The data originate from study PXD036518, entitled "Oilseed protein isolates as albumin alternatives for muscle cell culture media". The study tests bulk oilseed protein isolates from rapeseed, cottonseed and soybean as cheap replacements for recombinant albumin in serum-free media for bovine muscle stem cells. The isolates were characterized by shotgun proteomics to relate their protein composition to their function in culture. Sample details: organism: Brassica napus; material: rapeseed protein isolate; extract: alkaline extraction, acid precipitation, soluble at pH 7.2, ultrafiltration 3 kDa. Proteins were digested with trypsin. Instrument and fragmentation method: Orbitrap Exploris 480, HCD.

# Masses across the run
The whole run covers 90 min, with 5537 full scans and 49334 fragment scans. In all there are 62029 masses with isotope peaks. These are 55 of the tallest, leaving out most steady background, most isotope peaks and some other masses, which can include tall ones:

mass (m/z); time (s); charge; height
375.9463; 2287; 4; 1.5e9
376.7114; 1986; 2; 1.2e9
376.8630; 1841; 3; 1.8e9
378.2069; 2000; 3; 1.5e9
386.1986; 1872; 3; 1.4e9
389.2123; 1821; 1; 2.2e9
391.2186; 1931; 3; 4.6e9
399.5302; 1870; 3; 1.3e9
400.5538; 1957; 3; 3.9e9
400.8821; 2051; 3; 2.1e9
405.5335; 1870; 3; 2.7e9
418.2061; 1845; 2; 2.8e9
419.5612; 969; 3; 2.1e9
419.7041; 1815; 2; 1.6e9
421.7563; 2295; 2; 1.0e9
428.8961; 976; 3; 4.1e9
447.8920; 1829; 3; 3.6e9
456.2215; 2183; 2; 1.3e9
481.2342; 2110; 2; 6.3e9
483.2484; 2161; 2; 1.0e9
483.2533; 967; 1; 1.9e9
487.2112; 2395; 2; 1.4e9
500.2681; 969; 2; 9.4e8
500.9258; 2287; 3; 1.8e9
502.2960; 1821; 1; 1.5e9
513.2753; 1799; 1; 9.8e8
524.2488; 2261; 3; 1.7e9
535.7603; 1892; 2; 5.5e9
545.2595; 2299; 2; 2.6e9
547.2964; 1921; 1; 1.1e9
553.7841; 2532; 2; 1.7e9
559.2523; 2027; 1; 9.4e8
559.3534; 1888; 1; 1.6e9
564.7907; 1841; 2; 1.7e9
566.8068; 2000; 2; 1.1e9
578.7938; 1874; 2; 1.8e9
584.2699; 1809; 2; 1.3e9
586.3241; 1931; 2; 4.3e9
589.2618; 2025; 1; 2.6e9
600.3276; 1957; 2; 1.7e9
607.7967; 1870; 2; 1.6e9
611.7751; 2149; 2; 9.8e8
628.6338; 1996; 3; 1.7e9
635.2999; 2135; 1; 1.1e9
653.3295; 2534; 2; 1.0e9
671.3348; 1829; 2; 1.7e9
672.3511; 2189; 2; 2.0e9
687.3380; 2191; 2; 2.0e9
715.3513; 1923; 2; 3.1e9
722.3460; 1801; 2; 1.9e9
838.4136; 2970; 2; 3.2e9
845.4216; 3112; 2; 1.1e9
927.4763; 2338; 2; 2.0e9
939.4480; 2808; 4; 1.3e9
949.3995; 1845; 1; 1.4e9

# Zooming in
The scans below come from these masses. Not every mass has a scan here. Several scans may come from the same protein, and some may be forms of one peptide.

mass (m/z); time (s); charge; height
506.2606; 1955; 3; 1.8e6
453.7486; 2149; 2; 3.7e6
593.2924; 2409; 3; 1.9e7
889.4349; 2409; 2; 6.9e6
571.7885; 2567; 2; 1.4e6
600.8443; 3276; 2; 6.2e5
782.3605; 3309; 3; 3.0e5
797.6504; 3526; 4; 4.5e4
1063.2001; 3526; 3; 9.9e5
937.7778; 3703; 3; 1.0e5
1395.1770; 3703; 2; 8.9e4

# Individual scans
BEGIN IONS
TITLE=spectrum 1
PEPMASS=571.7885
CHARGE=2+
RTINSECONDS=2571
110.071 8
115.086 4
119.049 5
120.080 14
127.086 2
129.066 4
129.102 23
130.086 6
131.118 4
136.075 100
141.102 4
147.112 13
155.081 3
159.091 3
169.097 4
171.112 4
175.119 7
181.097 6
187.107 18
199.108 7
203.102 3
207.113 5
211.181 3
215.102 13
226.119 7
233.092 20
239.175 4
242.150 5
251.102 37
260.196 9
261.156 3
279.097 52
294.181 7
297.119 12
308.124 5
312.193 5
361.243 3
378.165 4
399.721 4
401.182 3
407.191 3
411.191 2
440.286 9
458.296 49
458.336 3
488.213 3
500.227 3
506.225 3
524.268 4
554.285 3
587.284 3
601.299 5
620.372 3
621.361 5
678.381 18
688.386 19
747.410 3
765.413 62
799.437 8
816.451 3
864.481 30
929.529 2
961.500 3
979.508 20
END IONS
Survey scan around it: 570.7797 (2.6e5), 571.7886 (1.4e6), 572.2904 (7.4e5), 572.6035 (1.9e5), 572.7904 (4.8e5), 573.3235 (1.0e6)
Ion assignments: 147.112 -> y1 +K; 260.196 -> y2 +I; 361.243 -> y3 +T; 458.296 -> y4 +P; 621.361 -> y5 +Y; 678.381 -> y6 +G; 765.413 -> y7 +S; 864.481 -> y8 +V; 979.508 -> y9 +D; 279.097 -> b2 +YD; 378.165 -> b3 +V; 129.102 -> y1-H2O; 130.086 -> y1-NH3; 440.286 -> y4-H2O; 747.410 -> y7-H2O; 961.500 -> y9-H2O; 251.102 -> a2; 169.097 -> VS-H2O internal; 171.112 -> PT-CO internal; 181.097 -> PT-H2O internal; 187.107 -> VS internal; 199.108 -> PT internal; 215.102 -> DV internal; 294.181 -> PTI-H2O internal; 308.124 -> SGY internal; 312.193 -> PTI internal; 407.191 -> VSGY internal; 136.075 -> imm Y
Assignment: YDVSGYPTIK
How sure: firm, 99%
Lower-ranked matches: -
Protein: a variant or close relative of protein disulfide-isomerase (DARMORV10_A03P25980.1, A0A816VDE0)

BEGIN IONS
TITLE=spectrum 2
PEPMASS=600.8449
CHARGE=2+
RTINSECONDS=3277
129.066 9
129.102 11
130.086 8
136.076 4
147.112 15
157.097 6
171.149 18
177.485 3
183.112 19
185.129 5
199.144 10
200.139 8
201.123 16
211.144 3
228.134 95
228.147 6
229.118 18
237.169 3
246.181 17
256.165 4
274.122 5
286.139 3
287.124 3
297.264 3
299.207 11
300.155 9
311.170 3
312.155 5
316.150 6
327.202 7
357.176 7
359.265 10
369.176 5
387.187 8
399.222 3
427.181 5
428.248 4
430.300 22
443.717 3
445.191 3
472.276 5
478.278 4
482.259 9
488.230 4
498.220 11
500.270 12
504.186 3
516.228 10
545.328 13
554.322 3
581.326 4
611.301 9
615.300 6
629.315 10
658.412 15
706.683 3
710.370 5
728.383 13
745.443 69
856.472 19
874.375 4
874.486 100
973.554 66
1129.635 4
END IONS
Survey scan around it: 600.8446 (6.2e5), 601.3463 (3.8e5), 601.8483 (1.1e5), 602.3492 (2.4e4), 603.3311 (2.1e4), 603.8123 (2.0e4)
Ion assignments: 147.112 -> y1 +K; 246.181 -> y2 +V; 359.265 -> y3 +L; 430.300 -> y4 +A; 545.328 -> y5 +D; 658.412 -> y6 +L; 745.443 -> y7 +S; 874.486 -> y8 +E; 973.554 -> y9 +V; 1129.635 -> y11 +GV; 129.066 -> b2 +AG; 228.134 -> b3 +V; 327.202 -> b4 +V; 129.102 -> y1-H2O; 130.086 -> y1-NH3; 856.472 -> y8-H2O; 478.278 -> y9-H2O^2+; 200.139 -> a3; 299.207 -> a4; 157.097 -> GV internal; 171.149 -> VV-CO internal; 183.112 -> SL-H2O internal; 185.129 -> AL internal; 199.144 -> VV internal; 201.123 -> SL internal; 229.118 -> VE internal; 256.165 -> GVV internal; 300.155 -> LDA internal; 316.150 -> VES internal; 387.187 -> SLDA internal; 399.222 -> DALV internal; 445.191 -> ESLD internal
Assignment: AGVVESLDALVK
How sure: firm, 99%
Lower-ranked matches: -
Protein: a variant or close relative of protein disulfide-isomerase (DARMORV10_A03P25980.1, A0A816VDE0)

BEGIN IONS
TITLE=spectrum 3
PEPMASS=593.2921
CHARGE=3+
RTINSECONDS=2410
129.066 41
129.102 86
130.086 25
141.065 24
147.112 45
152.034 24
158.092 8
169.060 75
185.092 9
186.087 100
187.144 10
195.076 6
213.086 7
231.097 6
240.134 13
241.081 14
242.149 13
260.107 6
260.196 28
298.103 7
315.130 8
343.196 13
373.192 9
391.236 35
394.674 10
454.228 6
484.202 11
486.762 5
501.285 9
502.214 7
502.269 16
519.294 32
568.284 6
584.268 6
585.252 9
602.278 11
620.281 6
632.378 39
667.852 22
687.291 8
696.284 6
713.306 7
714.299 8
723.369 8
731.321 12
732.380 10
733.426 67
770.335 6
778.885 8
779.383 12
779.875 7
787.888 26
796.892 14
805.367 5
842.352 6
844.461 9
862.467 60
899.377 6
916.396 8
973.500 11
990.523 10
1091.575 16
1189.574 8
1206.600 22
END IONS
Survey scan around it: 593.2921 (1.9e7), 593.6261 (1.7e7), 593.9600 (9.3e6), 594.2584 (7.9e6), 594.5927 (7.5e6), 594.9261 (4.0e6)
Ion assignments: 147.112 -> y1 +K; 260.196 -> y2 +L; 391.236 -> y3 +M; 519.294 -> y4 +Q; 632.378 -> y5 +L; 733.426 -> y6 +T; 862.467 -> y7 +E; 990.523 -> y8 +Q; 1091.575 -> y9 +T; 1206.600 -> y10 +D; 667.852 -> y11^2+ +K; 732.380 -> y12^2+ +E; 796.892 -> y13^2+ +E; 186.087 -> b2 +GQ; 315.130 -> b3 +E; 687.291 -> b6 +EKD; 394.674 -> b7^2+ +T; 916.396 -> b8 +Q; 129.102 -> y1-H2O; 130.086 -> y1-NH3; 501.285 -> y4-H2O; 502.269 -> y4-NH3; 844.461 -> y7-H2O; 973.500 -> y8-NH3; 486.762 -> y8-H2O^2+; 1189.574 -> y10-NH3; 723.369 -> y12-H2O^2+; 787.888 -> y13-H2O^2+; 169.060 -> b2-NH3; 298.103 -> b3-NH3; 770.335 -> b7-H2O; 899.377 -> b8-NH3; 158.092 -> a2; 213.086 -> ET-H2O internal; 231.097 -> ET internal; 242.149 -> LQ internal; 260.107 -> QM internal; 343.196 -> TLQ internal; 373.192 -> LQM internal; 502.214 -> EEKD internal
Assignment: GQEEKDTQETLQMLK
How sure: firm, 99%
Lower-ranked matches: -
Protein: a variant or close relative of hypothetical protein (DARMORV10_C01P34590.1, A0A816RKC7)

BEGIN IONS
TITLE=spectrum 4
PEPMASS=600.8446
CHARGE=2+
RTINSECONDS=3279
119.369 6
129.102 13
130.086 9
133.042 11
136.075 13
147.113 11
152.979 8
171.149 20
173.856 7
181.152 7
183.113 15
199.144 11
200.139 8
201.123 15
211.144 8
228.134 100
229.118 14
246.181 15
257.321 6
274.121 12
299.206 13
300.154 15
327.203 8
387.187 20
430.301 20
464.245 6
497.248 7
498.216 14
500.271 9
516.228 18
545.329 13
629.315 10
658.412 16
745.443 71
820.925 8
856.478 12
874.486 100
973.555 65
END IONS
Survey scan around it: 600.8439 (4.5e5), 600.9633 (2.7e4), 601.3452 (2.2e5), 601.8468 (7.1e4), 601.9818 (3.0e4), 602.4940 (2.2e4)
Same precursor as scan 2 and at about the same time. The peaks in common include that scan's y1, y2, y4, y5, y6, y7, y8 and y9.
Ion assignments: 147.113 -> y1 +K; 246.181 -> y2 +V; 430.301 -> y4 +AL; 545.329 -> y5 +D; 658.412 -> y6 +L; 745.443 -> y7 +S; 874.486 -> y8 +E; 973.555 -> y9 +V; 228.134 -> b3 +AGV; 327.203 -> b4 +V; 129.102 -> y1-H2O; 130.086 -> y1-NH3; 856.478 -> y8-H2O; 200.139 -> a3; 299.206 -> a4; 171.149 -> VV-CO internal; 183.113 -> SL-H2O internal; 199.144 -> VV internal; 201.123 -> SL internal; 229.118 -> VE internal; 300.154 -> LDA internal; 387.187 -> SLDA internal
Assignment: AGVVESLDALVK
How sure: firm, 99%
Lower-ranked matches: -
Protein: a variant or close relative of protein disulfide-isomerase (DARMORV10_A03P25980.1, A0A816VDE0)

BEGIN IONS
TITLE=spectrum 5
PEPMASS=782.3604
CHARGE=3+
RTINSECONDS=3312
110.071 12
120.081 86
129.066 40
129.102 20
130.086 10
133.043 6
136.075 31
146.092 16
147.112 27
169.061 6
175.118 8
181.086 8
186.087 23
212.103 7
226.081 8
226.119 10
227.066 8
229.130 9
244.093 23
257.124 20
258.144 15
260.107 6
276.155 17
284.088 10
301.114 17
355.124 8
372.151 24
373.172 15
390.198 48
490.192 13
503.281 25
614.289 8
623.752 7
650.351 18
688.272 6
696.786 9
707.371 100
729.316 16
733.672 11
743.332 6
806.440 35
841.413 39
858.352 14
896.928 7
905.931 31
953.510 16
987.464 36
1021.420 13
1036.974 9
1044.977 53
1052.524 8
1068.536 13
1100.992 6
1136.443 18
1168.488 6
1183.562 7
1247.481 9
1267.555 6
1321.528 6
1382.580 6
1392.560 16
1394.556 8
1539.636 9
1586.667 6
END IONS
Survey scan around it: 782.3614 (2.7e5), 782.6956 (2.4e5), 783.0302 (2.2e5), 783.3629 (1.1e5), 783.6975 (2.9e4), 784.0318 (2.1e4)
Ion assignments: 147.112 -> y1 +K; 276.155 -> y2 +E; 390.198 -> y3 +N; 503.281 -> y4 +I; 650.351 -> y5 +F; 707.371 -> y6 +G; 806.440 -> y7 +V; 953.510 -> y8 +F; 1068.536 -> y9 +D; 1183.562 -> y10 +D; 841.413 -> y15^2+; 905.931 -> y16^2+ +E; 987.464 -> y17^2+ +Y; 1044.977 -> y18^2+ +D; 129.066 -> b2 +AG; 257.124 -> b3 +Q; 372.151 -> b4 +D; 1392.560 -> b13; 696.786 -> b13^2+; 1539.636 -> b14 +F; 129.102 -> y1-H2O; 130.086 -> y1-NH3; 258.144 -> y2-H2O; 373.172 -> y3-NH3; 896.928 -> y16-H2O^2+; 355.124 -> b4-NH3; 688.272 -> b13-NH3^2+; 229.130 -> a3; 186.087 -> GQ internal; 244.093 -> QD internal; 301.114 -> GQD internal; 120.081 -> imm F; 136.075 -> imm Y
Assignment: AGQDYEGGRDLDDFVGFINEK
How sure: firm, 99%
Lower-ranked matches: -
Protein: protein disulfide-isomerase (DARMORV10_A03P25980.1, A0A816VDE0)

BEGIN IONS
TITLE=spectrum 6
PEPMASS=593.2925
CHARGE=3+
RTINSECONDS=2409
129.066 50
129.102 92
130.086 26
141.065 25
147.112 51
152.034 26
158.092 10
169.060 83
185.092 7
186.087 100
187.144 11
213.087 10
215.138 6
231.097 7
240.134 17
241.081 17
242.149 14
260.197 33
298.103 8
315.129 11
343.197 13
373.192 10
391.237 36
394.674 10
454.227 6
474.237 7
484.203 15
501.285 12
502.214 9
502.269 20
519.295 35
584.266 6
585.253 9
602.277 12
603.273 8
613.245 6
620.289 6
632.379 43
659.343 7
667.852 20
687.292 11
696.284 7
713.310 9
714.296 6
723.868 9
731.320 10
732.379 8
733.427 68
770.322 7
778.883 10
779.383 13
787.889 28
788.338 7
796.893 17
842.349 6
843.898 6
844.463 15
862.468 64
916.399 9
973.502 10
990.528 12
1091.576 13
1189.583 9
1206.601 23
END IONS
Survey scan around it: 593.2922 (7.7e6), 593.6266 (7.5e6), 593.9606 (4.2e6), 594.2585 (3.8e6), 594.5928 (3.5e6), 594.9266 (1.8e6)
The same precursor as scan 3 and at about the same time. Recurring here: scan 3's y6, y7, y8, y9, y10, y11^2+, y12^2+ and y13^2+.
Ion assignments: 147.112 -> y1 +K; 260.197 -> y2 +L; 391.237 -> y3 +M; 519.295 -> y4 +Q; 632.379 -> y5 +L; 733.427 -> y6 +T; 862.468 -> y7 +E; 990.528 -> y8 +Q; 1091.576 -> y9 +T; 1206.601 -> y10 +D; 667.852 -> y11^2+ +K; 732.379 -> y12^2+ +E; 796.893 -> y13^2+ +E; 186.087 -> b2 +GQ; 315.129 -> b3 +E; 687.292 -> b6 +EKD; 788.338 -> b7 +T; 394.674 -> b7^2+; 916.399 -> b8 +Q; 129.102 -> y1-H2O; 130.086 -> y1-NH3; 501.285 -> y4-H2O; 502.269 -> y4-NH3; 844.463 -> y7-H2O; 973.502 -> y8-NH3; 1189.583 -> y10-NH3; 659.343 -> y11-NH3^2+; 787.889 -> y13-H2O^2+; 169.060 -> b2-NH3; 298.103 -> b3-NH3; 158.092 -> a2; 187.144 -> TL-CO internal; 213.087 -> ET-H2O internal; 215.138 -> TL internal; 231.097 -> ET internal; 242.149 -> LQ internal; 343.197 -> TLQ internal; 373.192 -> LQM internal; 474.237 -> TLQM internal; 502.214 -> EEKD internal
Assignment: GQEEKDTQETLQMLK
How sure: firm, 99%
Lower-ranked matches: -
Protein: a variant or close relative of hypothetical protein (DARMORV10_C01P34590.1, A0A816RKC7)

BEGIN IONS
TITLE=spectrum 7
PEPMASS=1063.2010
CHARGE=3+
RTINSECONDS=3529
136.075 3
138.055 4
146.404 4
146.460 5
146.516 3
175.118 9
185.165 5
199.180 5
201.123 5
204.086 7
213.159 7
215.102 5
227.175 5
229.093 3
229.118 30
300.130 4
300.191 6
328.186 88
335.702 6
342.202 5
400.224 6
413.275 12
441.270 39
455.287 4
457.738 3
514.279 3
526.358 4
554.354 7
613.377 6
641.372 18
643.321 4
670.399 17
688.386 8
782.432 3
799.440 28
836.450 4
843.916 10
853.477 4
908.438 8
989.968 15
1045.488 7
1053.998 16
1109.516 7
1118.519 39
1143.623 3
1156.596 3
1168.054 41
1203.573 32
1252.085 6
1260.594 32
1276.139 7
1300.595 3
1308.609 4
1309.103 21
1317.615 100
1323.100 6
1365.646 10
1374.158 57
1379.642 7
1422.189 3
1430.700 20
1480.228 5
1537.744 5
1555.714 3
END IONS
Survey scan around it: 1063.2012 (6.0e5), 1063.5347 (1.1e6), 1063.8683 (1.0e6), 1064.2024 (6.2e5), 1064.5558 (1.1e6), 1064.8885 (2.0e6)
Ion assignments: 175.118 -> y1 +R; 670.399 -> y5; 335.702 -> y5^2+; 799.440 -> y6 +E; 400.224 -> y6^2+; 457.738 -> y7^2+ +D; 514.279 -> y8^2+ +I; 1156.596 -> y9 +E; 643.321 -> y10^2+ +E; 843.916 -> y14^2+; 908.438 -> y15^2+ +E; 989.968 -> y16^2+ +Y; 1053.998 -> y17^2+ +Q; 1118.519 -> y18^2+ +E; 1168.054 -> y19^2+ +V; 1203.573 -> y20^2+ +A; 1260.594 -> y21^2+ +N; 1317.615 -> y22^2+ +N; 1374.158 -> y23^2+ +I; 1430.700 -> y24^2+ +L; 1480.228 -> y25^2+ +V; 1537.744 -> y26^2+ +D; 229.118 -> b2 +ID; 328.186 -> b3 +V; 441.270 -> b4 +L; 554.354 -> b5 +I; 782.432 -> b7 +NN; 853.477 -> b8 +A; 1045.488 -> y17-NH3^2+; 1109.516 -> y18-H2O^2+; 1252.085 -> y21-NH3^2+; 1308.609 -> y22-H2O^2+; 1309.103 -> y22-NH3^2+; 1365.646 -> y23-NH3^2+; 1422.189 -> y24-NH3^2+; 836.450 -> b8-NH3; 201.123 -> a2; 300.191 -> a3; 413.275 -> a4; 526.358 -> a5; 185.165 -> VL-CO internal; 199.180 -> LI-CO internal; 213.159 -> VL internal; 215.102 -> DV internal; 227.175 -> LI internal; 229.093 -> NN internal; 300.130 -> NNA internal; 136.075 -> imm Y
Assignment: IDVLINNAVEQYESNSIEEIDEPRLER
How sure: firm, 99%
Lower-ranked matches: -
Protein: a variant or close relative of hypothetical protein (DARMORV10_C01P34590.1, A0A816RKC7)

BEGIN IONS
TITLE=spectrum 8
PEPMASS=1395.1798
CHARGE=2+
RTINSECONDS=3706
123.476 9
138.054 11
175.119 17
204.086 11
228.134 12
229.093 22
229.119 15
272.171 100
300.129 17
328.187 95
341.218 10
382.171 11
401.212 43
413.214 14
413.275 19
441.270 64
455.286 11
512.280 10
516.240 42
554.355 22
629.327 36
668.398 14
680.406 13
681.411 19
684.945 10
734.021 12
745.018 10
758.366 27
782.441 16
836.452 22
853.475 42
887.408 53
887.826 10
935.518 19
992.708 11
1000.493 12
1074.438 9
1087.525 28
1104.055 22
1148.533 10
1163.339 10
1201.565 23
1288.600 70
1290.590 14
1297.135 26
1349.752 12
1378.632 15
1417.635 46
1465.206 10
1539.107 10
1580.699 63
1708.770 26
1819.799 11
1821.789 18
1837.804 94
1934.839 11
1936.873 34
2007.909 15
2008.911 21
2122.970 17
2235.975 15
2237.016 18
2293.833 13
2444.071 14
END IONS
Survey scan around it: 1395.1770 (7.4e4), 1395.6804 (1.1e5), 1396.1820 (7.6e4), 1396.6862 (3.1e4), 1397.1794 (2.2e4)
Against scan 7, this peptide measures about 398.24 Da lighter. Shared peaks include that scan's b2, b3, b4, b5, b7, b8 and y1. Moved by the same mass: that scan's y6 to 401.212 (y3 here), y9 to 758.366 (y6 here).
Ion assignments: 175.119 -> y1 +R; 272.171 -> y2 +P; 401.212 -> y3 +E; 516.240 -> y4 +D; 629.327 -> y5 +I; 758.366 -> y6 +E; 887.408 -> y7 +E; 1000.493 -> y8 +I; 1087.525 -> y9 +S; 1201.565 -> y10 +N; 1288.600 -> y11 +S; 1417.635 -> y12 +E; 1580.699 -> y13 +Y; 1708.770 -> y14 +Q; 1837.804 -> y15 +E; 1936.873 -> y16 +V; 2007.909 -> y17 +A; 229.119 -> b2 +ID; 328.187 -> b3 +V; 441.270 -> b4 +L; 554.355 -> b5 +I; 668.398 -> b6 +N; 782.441 -> b7 +N; 853.475 -> b8 +A; 1819.799 -> y15-H2O; 836.452 -> b8-NH3; 935.518 -> b9-NH3; 413.275 -> a4; 228.134 -> IN internal; 229.093 -> NN internal; 300.129 -> NNA internal; 341.218 -> LIN internal; 413.214 -> INNA internal; 2008.911 -> y17 isotope
Assignment: IDVLINNAVEQYESNSIEEIDEPR
How sure: firm, 99%
Lower-ranked matches: -
Protein: a variant or close relative of hypothetical protein (DARMORV10_C01P34590.1, A0A816RKC7)

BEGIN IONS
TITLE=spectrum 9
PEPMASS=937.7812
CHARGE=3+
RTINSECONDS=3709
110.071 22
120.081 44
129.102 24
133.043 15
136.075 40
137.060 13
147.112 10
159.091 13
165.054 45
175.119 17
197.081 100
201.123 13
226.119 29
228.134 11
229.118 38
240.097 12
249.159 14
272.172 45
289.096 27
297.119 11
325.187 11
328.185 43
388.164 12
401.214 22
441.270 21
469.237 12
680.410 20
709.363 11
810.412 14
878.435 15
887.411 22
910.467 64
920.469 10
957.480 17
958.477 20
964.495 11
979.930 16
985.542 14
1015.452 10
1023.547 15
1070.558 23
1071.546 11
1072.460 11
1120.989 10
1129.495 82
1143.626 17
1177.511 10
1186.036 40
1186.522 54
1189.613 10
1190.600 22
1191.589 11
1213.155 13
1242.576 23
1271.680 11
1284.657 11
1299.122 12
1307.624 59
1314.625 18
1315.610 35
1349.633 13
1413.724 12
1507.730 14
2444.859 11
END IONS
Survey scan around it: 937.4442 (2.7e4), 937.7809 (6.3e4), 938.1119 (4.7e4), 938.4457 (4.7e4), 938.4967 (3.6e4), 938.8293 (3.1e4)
Relative to scan 8, the neutral mass is about 21.98 Da heavier. Shared peaks include that scan's b2, b3, b4, y1, y2, y3 and y7.
Ion assignments: 175.119 -> y1 +R; 272.172 -> y2 +P; 401.214 -> y3 +E; 887.411 -> y7; 979.930 -> y16^2+; 1015.452 -> y17^2+ +A; 1129.495 -> y19^2+ +NN; 1186.036 -> y20^2+ +I; 1242.576 -> y21^2+ +L; 1349.633 -> y23^2+ +DV; 229.118 -> b2 +ID; 328.185 -> b3 +V; 441.270 -> b4 +L; 1120.989 -> y19-NH3^2+; 201.123 -> a2; 136.075 -> imm Y
Assignment: IDVLINNAVEQYESNSIEEIDEPR + a sodium ion in place of a proton (+21.982 Da) (site open)
How sure: good, 90%
Lower-ranked matches: -
Protein: a variant or close relative of hypothetical protein (DARMORV10_C01P34590.1, A0A816RKC7)

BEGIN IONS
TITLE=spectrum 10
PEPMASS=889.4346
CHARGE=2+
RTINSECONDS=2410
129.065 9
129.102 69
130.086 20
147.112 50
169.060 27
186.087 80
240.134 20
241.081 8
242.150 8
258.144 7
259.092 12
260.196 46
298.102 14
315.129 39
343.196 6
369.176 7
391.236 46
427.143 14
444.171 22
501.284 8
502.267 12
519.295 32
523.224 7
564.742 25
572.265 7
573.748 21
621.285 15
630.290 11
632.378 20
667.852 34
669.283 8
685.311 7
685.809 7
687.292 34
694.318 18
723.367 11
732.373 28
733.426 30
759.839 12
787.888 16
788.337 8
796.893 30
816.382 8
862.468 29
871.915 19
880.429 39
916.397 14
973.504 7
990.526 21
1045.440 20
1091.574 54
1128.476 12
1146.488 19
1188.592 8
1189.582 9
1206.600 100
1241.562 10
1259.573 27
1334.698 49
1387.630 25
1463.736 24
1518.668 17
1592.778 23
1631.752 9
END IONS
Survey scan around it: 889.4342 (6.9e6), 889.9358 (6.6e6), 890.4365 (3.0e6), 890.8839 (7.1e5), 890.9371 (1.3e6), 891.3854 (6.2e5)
The same neutral mass as scan 3, at another charge and at about the same time. Shared peaks include that scan's y6, y7, y8, y9, y10, y11^2+, y12^2+ and y13^2+.
Ion assignments: 147.112 -> y1 +K; 260.196 -> y2 +L; 391.236 -> y3 +M; 519.295 -> y4 +Q; 632.378 -> y5 +L; 733.426 -> y6 +T; 862.468 -> y7 +E; 990.526 -> y8 +Q; 1091.574 -> y9 +T; 1206.600 -> y10 +D; 1334.698 -> y11 +K; 667.852 -> y11^2+; 1463.736 -> y12 +E; 732.373 -> y12^2+; 1592.778 -> y13 +E; 796.893 -> y13^2+; 186.087 -> b2 +GQ; 315.129 -> b3 +E; 444.171 -> b4 +E; 572.265 -> b5 +K; 687.292 -> b6 +D; 788.337 -> b7 +T; 916.397 -> b8 +Q; 1045.440 -> b9 +E; 523.224 -> b9^2+; 1146.488 -> b10 +T; 573.748 -> b10^2+; 1259.573 -> b11 +L; 630.290 -> b11^2+; 1387.630 -> b12 +Q; 694.318 -> b12^2+; 1518.668 -> b13 +M; 759.839 -> b13^2+; 1631.752 -> b14 +L; 816.382 -> b14^2+; 129.102 -> y1-H2O; 130.086 -> y1-NH3; 501.284 -> y4-H2O; 502.267 -> y4-NH3; 973.504 -> y8-NH3; 1188.592 -> y10-H2O; 1189.582 -> y10-NH3; 723.367 -> y12-H2O^2+; 787.888 -> y13-H2O^2+; 169.060 -> b2-NH3; 298.102 -> b3-NH3; 427.143 -> b4-NH3; 669.283 -> b6-H2O; 1128.476 -> b10-H2O; 564.742 -> b10-H2O^2+; 1241.562 -> b11-H2O; 621.285 -> b11-H2O^2+; 685.311 -> b12-H2O^2+; 685.809 -> b12-NH3^2+; 880.429 -> parent-H2O^2+; 240.134 -> EK-H2O internal; 241.081 -> EE-H2O internal; 242.150 -> LQ internal; 258.144 -> EK internal; 259.092 -> EE internal; 343.196 -> TLQ internal
Assignment: GQEEKDTQETLQMLK
How sure: firm, 99%
Lower-ranked matches: -
Protein: a variant or close relative of hypothetical protein (DARMORV10_C01P34590.1, A0A816RKC7)

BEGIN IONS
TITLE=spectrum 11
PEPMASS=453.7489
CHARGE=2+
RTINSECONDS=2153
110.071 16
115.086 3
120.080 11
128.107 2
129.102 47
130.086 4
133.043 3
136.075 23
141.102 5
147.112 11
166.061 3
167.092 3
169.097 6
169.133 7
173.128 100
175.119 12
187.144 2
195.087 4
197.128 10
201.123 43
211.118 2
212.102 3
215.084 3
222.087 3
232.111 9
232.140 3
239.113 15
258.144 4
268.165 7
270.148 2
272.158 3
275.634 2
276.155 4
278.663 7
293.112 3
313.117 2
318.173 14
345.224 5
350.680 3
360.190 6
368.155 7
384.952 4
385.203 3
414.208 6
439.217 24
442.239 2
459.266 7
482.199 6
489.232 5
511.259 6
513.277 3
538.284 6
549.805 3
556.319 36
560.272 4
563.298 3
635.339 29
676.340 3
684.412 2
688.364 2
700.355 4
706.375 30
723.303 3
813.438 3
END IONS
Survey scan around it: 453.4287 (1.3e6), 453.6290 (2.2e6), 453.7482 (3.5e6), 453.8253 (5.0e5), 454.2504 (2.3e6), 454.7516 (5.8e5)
Ion assignments: 147.112 -> y1 +K; 276.155 -> y2 +E; 439.217 -> y3 +Y; 538.284 -> y4 +V; 635.339 -> y5 +P; 318.173 -> y5^2+; 706.375 -> y6 +A; 201.123 -> b2 +SL; 272.158 -> b3 +A; 129.102 -> y1-H2O; 130.086 -> y1-NH3; 258.144 -> y2-H2O; 688.364 -> y6-H2O; 173.128 -> a2; 141.102 -> AP-CO internal; 169.097 -> AP internal; 169.133 -> PV-CO internal; 197.128 -> PV internal; 268.165 -> APV internal; 293.112 -> YE internal; 360.190 -> PVY internal; 489.232 -> PVYE internal; 136.075 -> imm Y
Assignment: SLAPVYEK
How sure: firm, 99%
Lower-ranked matches: -
Protein: protein disulfide-isomerase (DARMORV10_A03P25980.1, A0A816VDE0)

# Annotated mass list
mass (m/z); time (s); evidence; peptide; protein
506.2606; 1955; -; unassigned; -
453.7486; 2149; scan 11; SLAPVYEK; protein disulfide-isomerase (A0A816VDE0)
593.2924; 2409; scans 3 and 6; GQEEKDTQETLQMLK; a variant or close relative of hypothetical protein (A0A816RKC7)
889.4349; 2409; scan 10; GQEEKDTQETLQMLK; a variant or close relative of hypothetical protein (A0A816RKC7)
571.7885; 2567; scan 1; YDVSGYPTIK; a variant or close relative of protein disulfide-isomerase (A0A816VDE0)
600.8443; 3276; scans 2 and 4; AGVVESLDALVK; a variant or close relative of protein disulfide-isomerase (A0A816VDE0)
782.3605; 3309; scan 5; AGQDYEGGRDLDDFVGFINEK; protein disulfide-isomerase (A0A816VDE0)
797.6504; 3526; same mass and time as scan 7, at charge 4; IDVLINNAVEQYESNSIEEIDEPRLER; a variant or close relative of hypothetical protein (A0A816RKC7)
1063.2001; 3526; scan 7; IDVLINNAVEQYESNSIEEIDEPRLER; a variant or close relative of hypothetical protein (A0A816RKC7)
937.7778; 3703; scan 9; IDVLINNAVEQYESNSIEEIDEPR and a sodium ion in place of a proton (+21.982 Da), position not fixed by the fragments; a variant or close relative of hypothetical protein (A0A816RKC7)
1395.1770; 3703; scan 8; IDVLINNAVEQYESNSIEEIDEPR; a variant or close relative of hypothetical protein (A0A816RKC7)

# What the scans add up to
- Scans 1, 2, 4, 5 and 11: 4 peptides of protein disulfide-isomerase (DARMORV10_A03P25980.1, A0A816VDE0) or of its close relatives.
- Scans 3, 6, 7, 8, 9 and 10: 3 peptides of hypothetical protein (DARMORV10_C01P34590.1, A0A816RKC7) or of its close relatives.